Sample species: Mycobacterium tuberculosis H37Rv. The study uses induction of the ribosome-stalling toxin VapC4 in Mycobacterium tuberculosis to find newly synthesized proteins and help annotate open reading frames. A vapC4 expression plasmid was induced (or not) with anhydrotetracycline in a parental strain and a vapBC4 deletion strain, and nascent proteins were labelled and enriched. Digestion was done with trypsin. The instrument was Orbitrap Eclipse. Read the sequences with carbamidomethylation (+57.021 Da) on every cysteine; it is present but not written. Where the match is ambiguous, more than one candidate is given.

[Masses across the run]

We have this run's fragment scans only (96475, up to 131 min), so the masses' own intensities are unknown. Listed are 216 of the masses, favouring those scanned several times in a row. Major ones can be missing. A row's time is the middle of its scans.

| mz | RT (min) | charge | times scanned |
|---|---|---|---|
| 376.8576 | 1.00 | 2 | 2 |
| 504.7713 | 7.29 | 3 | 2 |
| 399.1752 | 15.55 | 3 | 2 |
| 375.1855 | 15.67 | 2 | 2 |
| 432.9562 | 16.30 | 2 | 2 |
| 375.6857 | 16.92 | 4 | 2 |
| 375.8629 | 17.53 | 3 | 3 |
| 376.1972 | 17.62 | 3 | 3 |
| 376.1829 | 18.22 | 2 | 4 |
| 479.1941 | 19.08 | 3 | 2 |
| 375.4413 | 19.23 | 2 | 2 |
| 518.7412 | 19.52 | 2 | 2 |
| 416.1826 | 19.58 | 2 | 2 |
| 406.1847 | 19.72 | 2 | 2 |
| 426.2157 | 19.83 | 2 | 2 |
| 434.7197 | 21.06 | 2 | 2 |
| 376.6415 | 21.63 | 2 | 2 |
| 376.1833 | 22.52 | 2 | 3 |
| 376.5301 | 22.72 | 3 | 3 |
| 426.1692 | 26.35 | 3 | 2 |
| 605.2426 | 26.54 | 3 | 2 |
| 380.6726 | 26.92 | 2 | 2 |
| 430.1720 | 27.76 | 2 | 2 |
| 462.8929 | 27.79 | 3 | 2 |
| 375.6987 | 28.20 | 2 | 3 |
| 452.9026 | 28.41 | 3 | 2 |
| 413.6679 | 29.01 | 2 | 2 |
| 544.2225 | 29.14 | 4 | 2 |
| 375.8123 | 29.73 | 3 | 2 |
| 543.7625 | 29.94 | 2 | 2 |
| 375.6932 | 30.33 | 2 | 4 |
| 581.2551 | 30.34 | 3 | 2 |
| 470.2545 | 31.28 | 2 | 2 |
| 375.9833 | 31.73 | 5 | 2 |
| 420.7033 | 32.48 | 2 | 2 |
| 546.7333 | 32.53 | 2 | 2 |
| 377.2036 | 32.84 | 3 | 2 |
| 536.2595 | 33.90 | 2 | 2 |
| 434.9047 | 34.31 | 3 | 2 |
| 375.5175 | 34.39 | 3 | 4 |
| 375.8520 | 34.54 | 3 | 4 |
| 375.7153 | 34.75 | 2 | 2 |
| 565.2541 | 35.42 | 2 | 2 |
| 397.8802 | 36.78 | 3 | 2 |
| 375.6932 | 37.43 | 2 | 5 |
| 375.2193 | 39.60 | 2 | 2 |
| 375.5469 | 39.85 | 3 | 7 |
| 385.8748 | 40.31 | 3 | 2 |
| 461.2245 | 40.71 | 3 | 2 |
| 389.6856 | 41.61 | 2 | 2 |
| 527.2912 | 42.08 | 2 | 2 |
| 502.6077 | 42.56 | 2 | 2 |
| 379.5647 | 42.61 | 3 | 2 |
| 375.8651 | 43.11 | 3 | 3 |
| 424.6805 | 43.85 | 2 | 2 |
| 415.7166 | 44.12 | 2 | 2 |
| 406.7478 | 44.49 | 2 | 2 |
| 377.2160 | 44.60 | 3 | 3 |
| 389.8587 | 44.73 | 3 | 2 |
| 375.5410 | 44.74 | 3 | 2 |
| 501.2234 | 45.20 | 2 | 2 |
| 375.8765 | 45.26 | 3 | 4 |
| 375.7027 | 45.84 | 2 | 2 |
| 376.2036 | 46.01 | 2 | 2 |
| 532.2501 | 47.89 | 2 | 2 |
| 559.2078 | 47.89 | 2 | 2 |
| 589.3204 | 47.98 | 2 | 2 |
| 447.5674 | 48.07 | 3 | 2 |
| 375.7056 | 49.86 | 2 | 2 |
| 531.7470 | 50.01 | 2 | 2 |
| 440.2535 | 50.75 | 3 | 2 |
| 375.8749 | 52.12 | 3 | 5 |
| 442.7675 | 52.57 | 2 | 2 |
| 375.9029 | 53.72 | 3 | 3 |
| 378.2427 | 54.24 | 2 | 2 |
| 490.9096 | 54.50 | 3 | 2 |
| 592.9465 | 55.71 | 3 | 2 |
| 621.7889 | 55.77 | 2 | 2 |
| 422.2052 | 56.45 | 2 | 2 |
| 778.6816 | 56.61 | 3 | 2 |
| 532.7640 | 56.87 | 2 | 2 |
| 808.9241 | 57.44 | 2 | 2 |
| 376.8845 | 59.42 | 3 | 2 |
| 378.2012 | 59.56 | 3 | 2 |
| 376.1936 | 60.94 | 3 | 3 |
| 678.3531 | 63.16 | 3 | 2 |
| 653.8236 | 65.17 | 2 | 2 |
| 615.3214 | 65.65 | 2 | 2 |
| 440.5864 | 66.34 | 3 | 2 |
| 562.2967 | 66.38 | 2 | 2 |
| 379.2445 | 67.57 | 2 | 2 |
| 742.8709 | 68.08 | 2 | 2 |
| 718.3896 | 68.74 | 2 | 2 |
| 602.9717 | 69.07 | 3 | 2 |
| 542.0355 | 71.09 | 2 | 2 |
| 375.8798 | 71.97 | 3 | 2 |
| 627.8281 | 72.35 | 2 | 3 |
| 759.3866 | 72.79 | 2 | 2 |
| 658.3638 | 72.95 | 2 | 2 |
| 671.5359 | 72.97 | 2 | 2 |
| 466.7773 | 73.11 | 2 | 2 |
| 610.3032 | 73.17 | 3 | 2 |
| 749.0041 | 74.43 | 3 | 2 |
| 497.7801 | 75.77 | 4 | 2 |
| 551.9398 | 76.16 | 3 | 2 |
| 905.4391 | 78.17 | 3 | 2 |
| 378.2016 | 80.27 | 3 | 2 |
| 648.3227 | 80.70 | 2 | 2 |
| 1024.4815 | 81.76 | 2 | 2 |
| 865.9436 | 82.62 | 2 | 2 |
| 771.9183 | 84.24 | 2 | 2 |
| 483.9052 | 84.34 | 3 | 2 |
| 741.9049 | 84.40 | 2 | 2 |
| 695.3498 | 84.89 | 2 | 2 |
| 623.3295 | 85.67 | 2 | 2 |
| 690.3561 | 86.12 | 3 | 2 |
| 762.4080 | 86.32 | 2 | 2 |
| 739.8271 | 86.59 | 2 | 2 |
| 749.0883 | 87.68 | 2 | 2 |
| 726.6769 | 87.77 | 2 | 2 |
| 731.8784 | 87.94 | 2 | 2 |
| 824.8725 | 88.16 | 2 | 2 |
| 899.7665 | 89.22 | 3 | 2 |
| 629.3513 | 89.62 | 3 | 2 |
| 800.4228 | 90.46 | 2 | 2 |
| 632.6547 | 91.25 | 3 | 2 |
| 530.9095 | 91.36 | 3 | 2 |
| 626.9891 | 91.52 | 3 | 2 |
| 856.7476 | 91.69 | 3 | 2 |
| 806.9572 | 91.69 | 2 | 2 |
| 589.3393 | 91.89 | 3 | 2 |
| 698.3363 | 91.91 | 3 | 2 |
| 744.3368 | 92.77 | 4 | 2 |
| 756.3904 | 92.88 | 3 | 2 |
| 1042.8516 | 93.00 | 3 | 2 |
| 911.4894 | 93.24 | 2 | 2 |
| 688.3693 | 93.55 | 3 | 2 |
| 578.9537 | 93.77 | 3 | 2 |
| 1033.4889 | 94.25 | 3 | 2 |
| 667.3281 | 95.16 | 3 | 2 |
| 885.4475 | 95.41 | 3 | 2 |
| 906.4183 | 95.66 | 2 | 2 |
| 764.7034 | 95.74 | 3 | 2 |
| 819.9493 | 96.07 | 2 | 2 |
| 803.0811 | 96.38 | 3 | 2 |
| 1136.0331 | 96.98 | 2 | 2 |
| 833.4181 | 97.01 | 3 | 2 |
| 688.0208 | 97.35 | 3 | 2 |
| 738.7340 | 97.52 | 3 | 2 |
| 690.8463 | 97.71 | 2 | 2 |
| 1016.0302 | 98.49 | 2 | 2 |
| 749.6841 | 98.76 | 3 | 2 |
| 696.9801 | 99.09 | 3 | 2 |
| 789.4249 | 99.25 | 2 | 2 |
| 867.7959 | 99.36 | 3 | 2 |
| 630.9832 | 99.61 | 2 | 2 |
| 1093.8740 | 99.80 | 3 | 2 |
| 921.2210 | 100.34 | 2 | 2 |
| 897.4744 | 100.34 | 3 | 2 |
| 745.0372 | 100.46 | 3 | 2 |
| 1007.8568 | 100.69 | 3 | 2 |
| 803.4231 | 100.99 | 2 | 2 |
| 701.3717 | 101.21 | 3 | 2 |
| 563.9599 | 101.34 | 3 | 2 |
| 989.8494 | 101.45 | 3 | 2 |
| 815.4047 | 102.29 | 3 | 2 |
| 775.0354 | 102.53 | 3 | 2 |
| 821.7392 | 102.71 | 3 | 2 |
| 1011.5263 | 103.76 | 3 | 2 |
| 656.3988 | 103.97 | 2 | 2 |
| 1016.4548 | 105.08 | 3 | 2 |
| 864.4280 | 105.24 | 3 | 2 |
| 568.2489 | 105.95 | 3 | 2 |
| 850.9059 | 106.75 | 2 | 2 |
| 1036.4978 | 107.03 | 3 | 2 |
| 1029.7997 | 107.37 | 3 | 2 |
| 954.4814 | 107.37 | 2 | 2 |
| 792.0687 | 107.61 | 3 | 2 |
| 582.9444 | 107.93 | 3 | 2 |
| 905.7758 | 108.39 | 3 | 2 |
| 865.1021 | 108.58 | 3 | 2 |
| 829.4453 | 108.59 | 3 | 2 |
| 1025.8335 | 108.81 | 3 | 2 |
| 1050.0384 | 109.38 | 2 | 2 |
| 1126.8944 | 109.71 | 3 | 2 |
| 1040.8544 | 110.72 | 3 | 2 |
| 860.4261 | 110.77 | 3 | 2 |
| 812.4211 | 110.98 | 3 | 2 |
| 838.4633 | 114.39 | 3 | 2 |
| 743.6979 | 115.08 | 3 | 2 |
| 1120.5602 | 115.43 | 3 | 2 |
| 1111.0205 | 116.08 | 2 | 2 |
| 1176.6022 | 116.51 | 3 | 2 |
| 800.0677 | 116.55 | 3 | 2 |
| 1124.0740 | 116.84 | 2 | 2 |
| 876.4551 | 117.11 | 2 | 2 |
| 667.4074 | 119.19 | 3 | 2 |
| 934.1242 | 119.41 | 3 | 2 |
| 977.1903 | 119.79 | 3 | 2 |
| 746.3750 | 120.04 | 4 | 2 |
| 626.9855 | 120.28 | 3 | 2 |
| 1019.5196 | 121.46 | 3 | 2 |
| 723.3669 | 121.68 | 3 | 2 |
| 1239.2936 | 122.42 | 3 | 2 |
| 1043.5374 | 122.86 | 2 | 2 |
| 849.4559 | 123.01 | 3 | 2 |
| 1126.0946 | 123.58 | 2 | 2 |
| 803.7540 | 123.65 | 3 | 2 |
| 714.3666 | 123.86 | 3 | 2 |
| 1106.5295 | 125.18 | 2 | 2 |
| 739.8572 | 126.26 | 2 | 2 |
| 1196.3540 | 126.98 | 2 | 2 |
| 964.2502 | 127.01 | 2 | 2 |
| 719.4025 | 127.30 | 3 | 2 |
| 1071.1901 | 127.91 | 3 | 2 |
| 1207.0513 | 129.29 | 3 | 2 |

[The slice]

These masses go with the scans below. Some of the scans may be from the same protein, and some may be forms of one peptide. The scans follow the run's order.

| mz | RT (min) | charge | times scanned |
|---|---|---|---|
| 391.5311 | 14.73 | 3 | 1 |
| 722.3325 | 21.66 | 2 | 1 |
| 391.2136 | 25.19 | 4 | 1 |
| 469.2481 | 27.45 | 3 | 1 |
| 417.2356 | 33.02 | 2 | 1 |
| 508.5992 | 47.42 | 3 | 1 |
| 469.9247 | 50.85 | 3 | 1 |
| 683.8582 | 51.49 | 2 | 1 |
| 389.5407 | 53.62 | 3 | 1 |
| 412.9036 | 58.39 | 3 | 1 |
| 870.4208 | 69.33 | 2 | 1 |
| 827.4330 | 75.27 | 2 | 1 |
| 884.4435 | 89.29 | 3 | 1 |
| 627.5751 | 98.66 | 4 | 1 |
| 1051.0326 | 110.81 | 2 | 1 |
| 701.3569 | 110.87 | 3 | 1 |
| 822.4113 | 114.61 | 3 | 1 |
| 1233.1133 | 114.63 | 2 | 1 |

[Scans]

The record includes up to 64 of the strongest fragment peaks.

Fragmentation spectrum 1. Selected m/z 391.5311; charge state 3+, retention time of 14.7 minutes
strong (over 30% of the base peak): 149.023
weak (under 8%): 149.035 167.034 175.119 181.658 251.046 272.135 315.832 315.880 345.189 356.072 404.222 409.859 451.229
Peak assignments: 451.229 y8^2 | 272.135 b2 | 345.189 y6^2 | 175.119 y1 | 404.222 y4
Shortlist:
* RDPDREATGR - very likely
Source protein: Uncharacterized HIT-like protein Rv1262c (Rv1262c, P9WML1)

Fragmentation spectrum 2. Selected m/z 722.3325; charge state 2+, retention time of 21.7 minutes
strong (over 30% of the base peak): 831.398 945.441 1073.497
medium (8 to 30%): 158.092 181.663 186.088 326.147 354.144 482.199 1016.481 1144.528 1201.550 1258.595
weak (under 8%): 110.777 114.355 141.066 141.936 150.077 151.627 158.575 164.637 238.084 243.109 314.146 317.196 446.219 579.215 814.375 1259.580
Peak assignments: 831.398 y8 | 1073.497 y11 | 945.441 y9 | 1258.595 y14 | 186.088 b2 | 1016.481 y10 | 1144.528 y12 | 482.199 b7-NH3 | 1201.550 y13 | 158.092 a2 | 354.144 b5-NH3 | 326.147 NPN internal | 314.146 AGAN internal | 317.196 y3 | 814.375 y8-NH3 | 243.109 b3
Shortlist:
* NAGGAGANPNSTDAAR - near certain
Source protein: 1-acylglycerol-3-phosphate O-acyltransferase (Rv2182c, O53516)

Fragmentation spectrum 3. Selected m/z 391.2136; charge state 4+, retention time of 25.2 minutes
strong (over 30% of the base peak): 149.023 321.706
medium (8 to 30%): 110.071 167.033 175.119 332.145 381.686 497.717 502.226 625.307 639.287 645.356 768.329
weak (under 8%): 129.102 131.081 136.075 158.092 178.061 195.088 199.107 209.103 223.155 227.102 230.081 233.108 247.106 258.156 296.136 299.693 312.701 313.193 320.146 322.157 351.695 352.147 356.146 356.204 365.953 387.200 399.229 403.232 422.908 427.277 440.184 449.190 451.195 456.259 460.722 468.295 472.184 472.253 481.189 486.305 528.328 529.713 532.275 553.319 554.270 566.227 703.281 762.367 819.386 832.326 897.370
Peak assignments: 321.706 y5^2 | 110.071 immonium H | 175.119 y1 | 313.193 y5-NH3^2 | 351.695 y12^4 | 528.328 y4-NH3 | 422.908 y11^3 | 456.259 y8^2 | 296.136 b3 | 460.722 b9^2 | 468.295 PTLR internal | 365.953 y13^4 | 158.092 y1-NH3 | 356.204 AQR internal | 312.701 y5-H2O^2 | 399.229 y10^3 | 131.081 a2 | 427.277 y3-NH3
Shortlist:
* TGHAQRPGDPTLRR - very likely
Source protein: Oxidative stress regulator AosR (aosR, P9WM25)
Probably co-isolated: LPEEHDEM[Oxidation]R, charge 3, m/z 391.17; its peaks: 322.157 y2 | 451.195 y3 | 566.227 y4 | 703.281 y5 | 832.326 y6

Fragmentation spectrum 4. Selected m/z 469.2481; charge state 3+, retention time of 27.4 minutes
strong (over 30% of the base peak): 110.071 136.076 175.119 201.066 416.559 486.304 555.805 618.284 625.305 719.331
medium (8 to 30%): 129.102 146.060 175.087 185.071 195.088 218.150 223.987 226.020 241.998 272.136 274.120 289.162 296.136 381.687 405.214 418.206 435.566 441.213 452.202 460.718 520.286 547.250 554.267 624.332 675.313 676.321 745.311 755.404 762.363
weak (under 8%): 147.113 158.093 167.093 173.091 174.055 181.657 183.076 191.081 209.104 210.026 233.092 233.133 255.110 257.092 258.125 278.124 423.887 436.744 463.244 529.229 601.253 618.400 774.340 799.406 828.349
Against scan 3, the neutral mass is about 156.10 Da lighter. Recurring here: that scan's b3, b9^2 and y1.
Peak assignments: 486.304 y4 | 555.805 y10^2 | 416.559 y11^3 | 110.071 immonium H | 175.119 y1 | 175.087 b4-H2O^2 | 520.286 y9^2 | 755.404 y7 | 435.566 y12^3 | 460.718 b9^2 | 296.136 b3 | 624.332 y11^2 | 158.093 y1-NH3 | 463.244 precursor-H2O^3 | 278.124 b3-H2O
Shortlist:
* TGHAQRPGDPTLR - near certain
Source protein: Oxidative stress regulator AosR (aosR, P9WM25)

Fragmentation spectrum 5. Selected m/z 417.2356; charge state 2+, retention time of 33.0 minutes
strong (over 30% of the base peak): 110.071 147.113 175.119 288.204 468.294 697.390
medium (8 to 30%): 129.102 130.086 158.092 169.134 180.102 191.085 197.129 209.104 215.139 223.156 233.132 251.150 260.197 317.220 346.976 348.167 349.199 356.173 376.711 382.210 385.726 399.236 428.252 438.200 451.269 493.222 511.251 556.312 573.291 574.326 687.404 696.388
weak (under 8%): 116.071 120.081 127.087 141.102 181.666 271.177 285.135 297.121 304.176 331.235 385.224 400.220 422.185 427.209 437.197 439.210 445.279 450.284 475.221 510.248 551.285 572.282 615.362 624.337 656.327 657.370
Peak assignments: 468.294 y4 | 175.119 y1 | 110.071 immonium H | 223.156 a2 | 158.092 y1-NH3 | 348.167 b3-H2O | 251.150 b2 | 451.269 y4-NH3 | 450.284 y4-H2O
Shortlist:
* HLDPPVR - likely
Source protein: Putative antitoxin VapB10 (vapB10, P9WLZ1), if the peptide is right

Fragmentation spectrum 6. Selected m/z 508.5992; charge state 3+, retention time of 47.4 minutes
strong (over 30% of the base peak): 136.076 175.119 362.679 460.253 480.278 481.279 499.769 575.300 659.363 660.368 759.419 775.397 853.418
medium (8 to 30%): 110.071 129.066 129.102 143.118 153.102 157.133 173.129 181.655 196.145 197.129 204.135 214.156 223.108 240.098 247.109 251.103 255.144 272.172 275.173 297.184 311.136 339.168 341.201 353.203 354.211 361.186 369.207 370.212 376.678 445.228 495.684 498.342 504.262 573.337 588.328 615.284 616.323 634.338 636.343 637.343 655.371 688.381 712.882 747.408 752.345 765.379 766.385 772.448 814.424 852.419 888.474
Peak assignments: 575.300 y9-NH3^2 | 659.363 y5 | 175.119 y1 | 752.345 b7 | 376.678 b7^2 | 772.448 y6 | 110.071 immonium H | 615.284 b6 | 588.328 y4
Shortlist:
* SGGREQHLAQVWR - very likely
Source protein: Putative antitoxin VapB10 (vapB10, P9WLZ1)

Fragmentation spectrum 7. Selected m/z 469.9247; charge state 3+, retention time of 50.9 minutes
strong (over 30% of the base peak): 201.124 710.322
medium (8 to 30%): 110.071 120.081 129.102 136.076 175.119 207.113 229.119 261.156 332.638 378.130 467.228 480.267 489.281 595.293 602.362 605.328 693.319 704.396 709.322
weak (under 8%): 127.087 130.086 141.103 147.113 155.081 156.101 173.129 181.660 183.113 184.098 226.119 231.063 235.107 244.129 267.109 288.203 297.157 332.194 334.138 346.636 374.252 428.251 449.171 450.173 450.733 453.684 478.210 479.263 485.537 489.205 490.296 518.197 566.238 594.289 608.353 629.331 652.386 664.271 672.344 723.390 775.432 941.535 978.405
Peak assignments: 201.124 b2 | 110.071 immonium H | 489.281 y4 | 175.119 y1 | 693.319 b6 | 602.362 y5 | 467.228 b4 | 374.252 y3 | 183.113 b2-H2O | 428.251 IDAK internal | 173.129 a2 | 941.535 y8
Shortlist:
* SLHEPEIIDAKR - near certain
Source protein: Oxidative stress regulator AosR (aosR, P9WM25)

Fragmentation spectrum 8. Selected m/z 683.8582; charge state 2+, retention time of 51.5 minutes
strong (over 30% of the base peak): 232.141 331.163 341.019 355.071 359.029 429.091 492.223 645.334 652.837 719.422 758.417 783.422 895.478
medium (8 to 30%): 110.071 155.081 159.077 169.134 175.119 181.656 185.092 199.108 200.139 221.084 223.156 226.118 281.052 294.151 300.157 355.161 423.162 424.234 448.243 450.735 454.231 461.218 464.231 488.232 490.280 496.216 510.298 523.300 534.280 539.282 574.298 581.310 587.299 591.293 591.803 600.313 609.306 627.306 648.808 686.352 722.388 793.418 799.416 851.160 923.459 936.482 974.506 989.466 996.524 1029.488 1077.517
Peak assignments: 645.334 y6 | 758.417 y7 | 232.141 y2 | 895.478 y8 | 609.306 b6 | 300.157 b3 | 591.803 y11^2 | 996.524 y9 | 110.071 immonium H | 448.243 y8^2 | 574.298 y5 | 591.293 b6-H2O | 722.388 b7 | 581.310 a6 | 793.418 b8 | 175.119 y1 | 454.231 b5-H2O | 534.280 y10^2 | 461.218 y4
Shortlist:
* LADATHIAINDGR - near certain
Source protein: Uncharacterized HIT-like protein Rv1262c (Rv1262c, P9WML1)
Probably co-isolated: PEQHPPITETTTGAASNGCPVVGHM[Oxidation]K, charge 4, m/z 683.82; its peaks: 294.151 y2 | 355.161 b3 | 488.232 y4 | 492.223 b4 | 587.299 y5 | 783.422 y7 | 799.416 b7

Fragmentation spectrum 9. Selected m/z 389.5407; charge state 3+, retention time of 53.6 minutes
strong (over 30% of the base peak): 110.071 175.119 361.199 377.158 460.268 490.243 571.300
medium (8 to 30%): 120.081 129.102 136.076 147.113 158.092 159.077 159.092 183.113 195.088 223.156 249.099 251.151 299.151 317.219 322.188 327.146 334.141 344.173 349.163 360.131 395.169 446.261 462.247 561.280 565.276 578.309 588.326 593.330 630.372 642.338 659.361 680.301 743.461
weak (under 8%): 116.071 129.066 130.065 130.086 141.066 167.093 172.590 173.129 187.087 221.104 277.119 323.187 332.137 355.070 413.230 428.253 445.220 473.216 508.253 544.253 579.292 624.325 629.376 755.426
Relative to scan 6, the neutral mass is about 357.18 Da lighter. Recurring here: that scan's y1, y4 and y5. Moved by the same mass: scan 6's b7 to 395.169 (b3 here).
Peak assignments: 377.158 b3-H2O | 361.199 y2 | 175.119 y1 | 460.268 y3 | 490.243 b4-H2O | 571.300 y4-NH3 | 110.071 immonium H | 561.280 b5-H2O | 159.092 immonium W | 344.173 y2-NH3 | 395.169 b3 | 588.326 y4 | 158.092 y1-NH3 | 251.151 HL internal | 322.188 HLA internal | 642.338 y5-NH3 | 659.361 y5 | 223.156 HL-CO internal | 579.292 b5 | 508.253 b4 | 755.426 y6-NH3 | 172.590 y2-NH3^2
Shortlist:
* EQHLAQVWR - near certain
Source protein: Putative antitoxin VapB10 (vapB10, P9WLZ1)
Probably co-isolated: DAFEGLK, charge 2, m/z 390.20; its peaks: 147.113 y1 | 317.219 y3 | 334.141 b3 | 446.261 y4 | 593.330 y5

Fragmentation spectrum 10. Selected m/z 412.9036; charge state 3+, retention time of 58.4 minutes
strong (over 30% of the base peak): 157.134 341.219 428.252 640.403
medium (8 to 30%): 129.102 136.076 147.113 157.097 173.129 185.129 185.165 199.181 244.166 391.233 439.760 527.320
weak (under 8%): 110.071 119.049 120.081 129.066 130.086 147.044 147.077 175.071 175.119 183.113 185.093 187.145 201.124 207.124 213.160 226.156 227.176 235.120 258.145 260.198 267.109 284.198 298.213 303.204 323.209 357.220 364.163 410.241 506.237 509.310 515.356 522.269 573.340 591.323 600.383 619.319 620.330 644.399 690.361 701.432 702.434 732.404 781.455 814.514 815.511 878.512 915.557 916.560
Peak assignments: 391.233 y7^2 | 129.102 y1-H2O | 147.113 y1 | 439.760 y8^2 | 130.086 y1-NH3 | 187.145 y3^2 | 147.077 a2 | 644.399 y6 | 781.455 y7 | 110.071 immonium H | 878.512 y8 | 260.198 y2 | 175.071 b2 | 515.356 y5
Shortlist:
* SSLAPHEAALLK - very likely
Source protein: Oxidative stress regulator AosR (aosR, P9WM25)
Probably co-isolated: ALIVSPPK, charge 2, m/z 412.77; its peaks: 185.129 b2 | 244.166 y2 | 298.213 b3 | 341.219 y3 | 428.252 y4 | 527.320 y5 | 640.403 y6

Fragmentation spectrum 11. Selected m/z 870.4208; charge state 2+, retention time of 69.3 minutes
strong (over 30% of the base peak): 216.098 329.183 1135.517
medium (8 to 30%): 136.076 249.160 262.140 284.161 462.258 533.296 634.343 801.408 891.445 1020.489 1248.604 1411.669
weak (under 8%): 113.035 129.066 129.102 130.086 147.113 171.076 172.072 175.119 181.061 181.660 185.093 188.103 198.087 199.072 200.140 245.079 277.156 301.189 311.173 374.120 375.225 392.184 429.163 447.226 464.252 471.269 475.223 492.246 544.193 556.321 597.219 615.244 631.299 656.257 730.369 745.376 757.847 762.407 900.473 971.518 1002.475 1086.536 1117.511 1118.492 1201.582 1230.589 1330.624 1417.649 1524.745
Peak assignments: 216.098 b2 | 329.183 b3 | 1135.517 y10 | 1248.604 y11 | 1411.669 y12 | 462.258 y4 | 634.343 y6 | 1020.489 y9 | 533.296 y5 | 249.160 IY-CO internal | 891.445 y8 | 136.076 immonium Y | 262.140 y2 | 277.156 IY internal | 762.407 y7 | 375.225 y3 | 745.376 y7-NH3 | 199.072 b2-NH3 | 492.246 b4 | 188.103 a2 | 374.120 DEE internal | 1117.511 y10-H2O | 301.189 a3 | 1002.475 y9-H2O | 464.252 a4 | 147.113 y1 | 129.102 y1-H2O | 198.087 b2-H2O | 311.173 b3-H2O | 392.184 YLD internal | 245.079 DE internal | 475.223 b4-NH3 | 1230.589 y11-H2O | 1524.745 y13 | 130.086 y1-NH3 | 1118.492 y10-NH3
Shortlist:
* TNIYLDEEQTASLDK - near certain
Source protein: Putative antitoxin VapB10 (vapB10, P9WLZ1)

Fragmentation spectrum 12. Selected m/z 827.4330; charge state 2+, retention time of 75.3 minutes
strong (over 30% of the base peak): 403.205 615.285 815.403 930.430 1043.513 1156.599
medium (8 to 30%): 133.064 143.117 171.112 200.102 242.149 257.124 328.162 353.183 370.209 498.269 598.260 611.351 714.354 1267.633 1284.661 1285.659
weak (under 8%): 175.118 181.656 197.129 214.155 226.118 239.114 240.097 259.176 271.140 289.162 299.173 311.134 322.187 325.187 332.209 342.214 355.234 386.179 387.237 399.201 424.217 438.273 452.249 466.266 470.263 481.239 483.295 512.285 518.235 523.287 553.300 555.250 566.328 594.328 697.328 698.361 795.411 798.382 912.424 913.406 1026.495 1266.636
Peak assignments: 615.285 y6 | 1043.513 y10 | 930.430 y9 | 403.205 y4 | 815.403 y8 | 1156.599 y11 | 171.112 b2 | 370.209 b4 | 714.354 y7 | 1285.659 y12 13C | 200.102 AQ internal | 1284.661 y12 | 598.260 y6-NH3 | 242.149 b3 | 257.124 QQ internal | 328.162 AQQ internal | 353.183 b4-NH3 | 1267.633 y12-NH3 | 498.269 b5 | 611.351 b6 | 143.117 a2 | 175.118 y1 | 271.140 AAQ internal | 399.201 y8-H2O^2 | 913.406 y9-NH3 | 1026.495 y10-NH3 | 289.162 y3 | 386.179 y4-NH3 | 481.239 b5-NH3 | 594.328 b6-NH3 | 518.235 y5 | 197.129 VP internal | 912.424 y9-H2O | 342.214 a4 | 483.295 QQLL internal | 1266.636 y12-H2O | 470.263 QLLD internal | 355.234 QLL internal | 697.328 y7-NH3 | 798.382 y8-NH3 | 214.155 a3
Shortlist:
* VAAQQLLDTVPDNGGR - near certain
Source protein: Oxidative stress regulator AosR (aosR, P9WM25)

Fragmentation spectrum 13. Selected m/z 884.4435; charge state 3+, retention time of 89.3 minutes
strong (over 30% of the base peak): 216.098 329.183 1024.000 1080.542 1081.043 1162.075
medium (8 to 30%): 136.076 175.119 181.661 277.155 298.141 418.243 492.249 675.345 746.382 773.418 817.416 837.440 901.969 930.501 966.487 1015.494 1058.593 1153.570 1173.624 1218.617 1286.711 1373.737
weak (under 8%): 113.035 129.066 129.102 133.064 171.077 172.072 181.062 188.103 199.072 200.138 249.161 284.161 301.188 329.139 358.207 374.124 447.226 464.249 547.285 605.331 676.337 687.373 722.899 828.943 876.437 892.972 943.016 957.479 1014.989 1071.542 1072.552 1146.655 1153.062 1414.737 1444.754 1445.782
Relative to scan 11, the neutral mass is about 911.48 Da heavier. Recurring here: scan 11's b2, b3 and b4. Shifted by that mass: scan 11's y1 to 1058.593 (y10 here), y2 to 1173.624 (y11 here), y3 to 1286.711 (y12 here), y4 to 1373.737 (y13 here).
Peak assignments: 216.098 b2 | 1081.043 y20^2 13C | 1162.075 y21^2 | 1024.000 y19^2 | 1080.542 y20^2 | 329.183 b3 | 817.416 y8 | 966.487 y18^2 | 1218.617 y22^2 | 746.382 y7 | 930.501 y9 | 1173.624 y11 | 1373.737 y13 | 1015.494 y19-NH3^2 | 1058.593 y10 | 418.243 y4 | 675.345 y6 | 1153.570 y21-NH3^2 | 136.076 immonium Y | 901.969 y17^2 | 492.249 b4 | 277.155 IY internal | 837.440 y16^2 | 1286.711 y12 | 773.418 y15^2 | 175.119 y1 | 1014.989 y19-H2O^2 | 249.161 IY-CO internal | 1071.542 y20-H2O^2 | 199.072 b2-NH3 | 547.285 y5 | 957.479 y18-H2O^2 | 188.103 a2 | 464.249 a4 | 892.972 y17-H2O^2 | 301.188 a3 | 828.943 y16-NH3^2 | 1153.062 y21-H2O^2 | 687.373 y13^2 | 605.331 b5 | 722.899 y14^2
Shortlist:
* TNIYLDEEQTASLDKLAAQEGVSR - near certain
Source protein: Putative antitoxin VapB10 (vapB10, P9WLZ1)

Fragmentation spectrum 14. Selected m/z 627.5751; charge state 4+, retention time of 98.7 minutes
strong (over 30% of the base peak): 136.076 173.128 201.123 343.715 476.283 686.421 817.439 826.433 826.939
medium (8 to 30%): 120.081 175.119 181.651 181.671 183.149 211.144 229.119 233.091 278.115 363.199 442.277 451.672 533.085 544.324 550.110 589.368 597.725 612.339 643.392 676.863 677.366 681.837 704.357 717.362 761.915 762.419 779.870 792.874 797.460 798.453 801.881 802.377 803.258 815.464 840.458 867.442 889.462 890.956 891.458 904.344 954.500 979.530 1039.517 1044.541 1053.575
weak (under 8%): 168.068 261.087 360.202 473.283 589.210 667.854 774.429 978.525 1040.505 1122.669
Peak assignments: 544.324 y5 | 175.119 y1 | 677.366 y13-H2O^2 13C | 676.863 y13-H2O^2 | 643.392 y6 | 717.362 b13^2 | 1039.517 b9 | 681.837 b12^2 | 889.462 y8 | 473.283 y4 | 360.202 y3 | 774.429 y7
Shortlist:
* RHTVDLTDTPPEALADMVAIGQR via the M+1 peak - very likely
Source protein: Uncharacterized HIT-like protein Rv1262c (Rv1262c, P9WML1)

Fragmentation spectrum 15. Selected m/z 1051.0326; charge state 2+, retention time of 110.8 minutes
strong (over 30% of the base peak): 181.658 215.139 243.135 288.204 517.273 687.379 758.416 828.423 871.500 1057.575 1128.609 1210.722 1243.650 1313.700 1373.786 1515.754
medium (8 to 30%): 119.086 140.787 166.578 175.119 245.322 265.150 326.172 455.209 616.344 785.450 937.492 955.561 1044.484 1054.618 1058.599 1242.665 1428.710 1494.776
Peak assignments: 758.416 y7 | 1057.575 y9 | 871.500 y8 | 288.204 y2 | 243.135 b2 | 1128.609 y10 | 687.379 y6 | 215.139 a2 | 1313.700 y12 | 1515.754 y14 | 517.273 y4 | 616.344 y5 | 1242.665 y11 | 1428.710 y13 | 175.119 y1 | 1044.484 b10
Shortlist:
* LELTESDANAWIAAVNDLR - near certain
Source protein: Oxidative stress regulator AosR (aosR, P9WM25)
Probably co-isolated: ANDVDTIYGVVGIPITDLAR, charge 2, m/z 1051.57; its peaks: 785.450 y7 | 955.561 y9 | 1210.722 y12 | 1373.786 y13

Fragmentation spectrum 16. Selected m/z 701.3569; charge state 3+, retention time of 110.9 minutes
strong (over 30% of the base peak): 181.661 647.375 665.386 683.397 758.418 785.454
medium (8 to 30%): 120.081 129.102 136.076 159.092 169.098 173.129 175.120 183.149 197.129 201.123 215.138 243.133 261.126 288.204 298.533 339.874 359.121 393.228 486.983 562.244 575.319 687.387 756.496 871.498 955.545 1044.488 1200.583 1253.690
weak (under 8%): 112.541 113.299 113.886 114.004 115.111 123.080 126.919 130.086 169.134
Peak assignments: 758.418 y7 | 159.092 immonium W | 288.204 y2 | 687.387 y6 | 1044.488 b10 | 175.120 y1 | 871.498 y8 | 243.133 b2 | 215.138 a2
Shortlist:
* LELTESDANAWIAAVNDLR via the M+1 peak - very likely
Source protein: Oxidative stress regulator AosR (aosR, P9WM25)

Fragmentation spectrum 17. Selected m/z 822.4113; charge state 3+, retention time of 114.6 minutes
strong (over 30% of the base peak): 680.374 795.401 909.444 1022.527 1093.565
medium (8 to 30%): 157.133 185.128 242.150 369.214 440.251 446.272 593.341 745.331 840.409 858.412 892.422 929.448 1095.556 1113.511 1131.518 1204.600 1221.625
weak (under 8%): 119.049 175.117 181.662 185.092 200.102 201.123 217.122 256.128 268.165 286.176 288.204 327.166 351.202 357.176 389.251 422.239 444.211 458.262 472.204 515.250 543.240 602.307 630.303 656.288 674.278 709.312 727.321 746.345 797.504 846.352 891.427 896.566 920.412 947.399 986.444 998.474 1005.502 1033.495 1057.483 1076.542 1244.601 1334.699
Peak assignments: 909.444 y8 | 1093.565 y10 | 1022.527 y9 | 680.374 y6 | 795.401 y7 | 1221.625 y11 | 1131.518 b12 | 157.133 a2 | 446.272 y4 | 593.341 y5 | 745.331 b8 | 185.128 b2 | 1113.511 b12-H2O | 369.214 b4-H2O | 840.409 b9-H2O | 1204.600 y11-NH3 | 892.422 y8-NH3 | 440.251 b5-H2O | 242.150 LQ internal | 1076.542 y10-NH3 | 286.176 b3 | 1005.502 y9-NH3 | 175.117 y1 | 458.262 b5 | 727.321 b8-H2O | 444.211 SDLQ internal | 891.427 y8-H2O | 602.307 y11-H2O^2 | 288.204 y2 | 268.165 b3-H2O | 389.251 y3 | 998.474 b11-H2O | 1334.699 y12 | 200.102 QA internal | 1244.601 b13 | 357.176 DLQ internal
Shortlist:
* ALTTAGDDLASDLQAINDSFGTLR - near certain
Source protein: Putative antitoxin VapB10 (vapB10, P9WLZ1)

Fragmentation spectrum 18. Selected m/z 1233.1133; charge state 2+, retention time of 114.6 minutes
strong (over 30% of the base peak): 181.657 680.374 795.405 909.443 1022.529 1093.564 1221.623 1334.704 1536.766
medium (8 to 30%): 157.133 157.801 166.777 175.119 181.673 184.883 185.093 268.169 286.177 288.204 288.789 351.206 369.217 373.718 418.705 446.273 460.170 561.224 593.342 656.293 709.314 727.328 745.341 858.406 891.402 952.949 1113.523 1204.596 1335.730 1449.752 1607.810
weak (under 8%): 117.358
Same neutral mass as scan 17, at another charge and at about the same time. Shared peaks include scan 17's y5, y6, y7, y8, y9, y10, y11 and y12.
Peak assignments: 1093.564 y10 | 909.443 y8 | 680.374 y6 | 1022.529 y9 | 1221.623 y11 | 1334.704 y12 | 1536.766 y14 | 795.405 y7 | 1607.810 y15 | 1449.752 y13 | 446.273 y4 | 175.119 y1 | 369.217 b4-H2O | 1204.596 y11-NH3 | 593.342 y5 | 727.328 b8-H2O | 745.341 b8 | 288.204 y2 | 157.133 a2 | 268.169 b3-H2O | 286.177 b3
Shortlist:
* ALTTAGDDLASDLQAINDSFGTLR - near certain
Source protein: Putative antitoxin VapB10 (vapB10, P9WLZ1)

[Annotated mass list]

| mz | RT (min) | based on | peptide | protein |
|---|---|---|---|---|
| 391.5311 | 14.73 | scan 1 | RDPDREATGR | Rv1262c |
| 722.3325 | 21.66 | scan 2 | NAGGAGANPNSTDAAR | 1-acylglycerol-3-phosphate O-acyltransferase (O53516) |
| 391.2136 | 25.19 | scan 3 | TGHAQRPGDPTLRR | aosR |
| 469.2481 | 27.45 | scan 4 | TGHAQRPGDPTLR | aosR |
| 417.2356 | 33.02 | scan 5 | HLDPPVR (uncertain) | vapB10, if the peptide is right |
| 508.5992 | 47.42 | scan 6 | SGGREQHLAQVWR | vapB10 |
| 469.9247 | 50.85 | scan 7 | SLHEPEIIDAKR | aosR |
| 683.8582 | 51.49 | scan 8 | LADATHIAINDGR | Rv1262c |
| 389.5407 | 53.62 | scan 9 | EQHLAQVWR | vapB10 |
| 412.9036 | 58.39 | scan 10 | SSLAPHEAALLK | aosR |
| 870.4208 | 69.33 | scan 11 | TNIYLDEEQTASLDK | vapB10 |
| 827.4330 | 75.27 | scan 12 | VAAQQLLDTVPDNGGR | aosR |
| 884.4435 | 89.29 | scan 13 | TNIYLDEEQTASLDKLAAQEGVSR | vapB10 |
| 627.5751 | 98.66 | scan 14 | RHTVDLTDTPPEALADMVAIGQR via the M+1 peak | Rv1262c |
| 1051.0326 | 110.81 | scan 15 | LELTESDANAWIAAVNDLR | aosR |
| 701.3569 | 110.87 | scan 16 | LELTESDANAWIAAVNDLR via the M+1 peak | aosR |
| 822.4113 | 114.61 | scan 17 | ALTTAGDDLASDLQAINDSFGTLR | vapB10 |
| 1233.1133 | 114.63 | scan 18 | ALTTAGDDLASDLQAINDSFGTLR | vapB10 |

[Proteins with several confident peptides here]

- Scans 1, 8 and 14: 3 peptides of Uncharacterized HIT-like protein Rv1262c (Rv1262c, P9WML1). These scans cover residues 44-66, 76-88 and 120-129 of its 144 residues.
- Scans 3, 4, 7, 10, 12, 15 and 16: 6 peptides of Oxidative stress regulator AosR (aosR, P9WM25). These scans cover residues 39-50, 80-93 and 124-170 of its 218 residues.
- Scans 6, 9, 11, 13, 17 and 18: 5 peptides of Putative antitoxin VapB10 (vapB10, P9WLZ1). These scans cover residues 4-27, 38-61 and 70-82 of its 85 residues. Scan 5 may belong here too.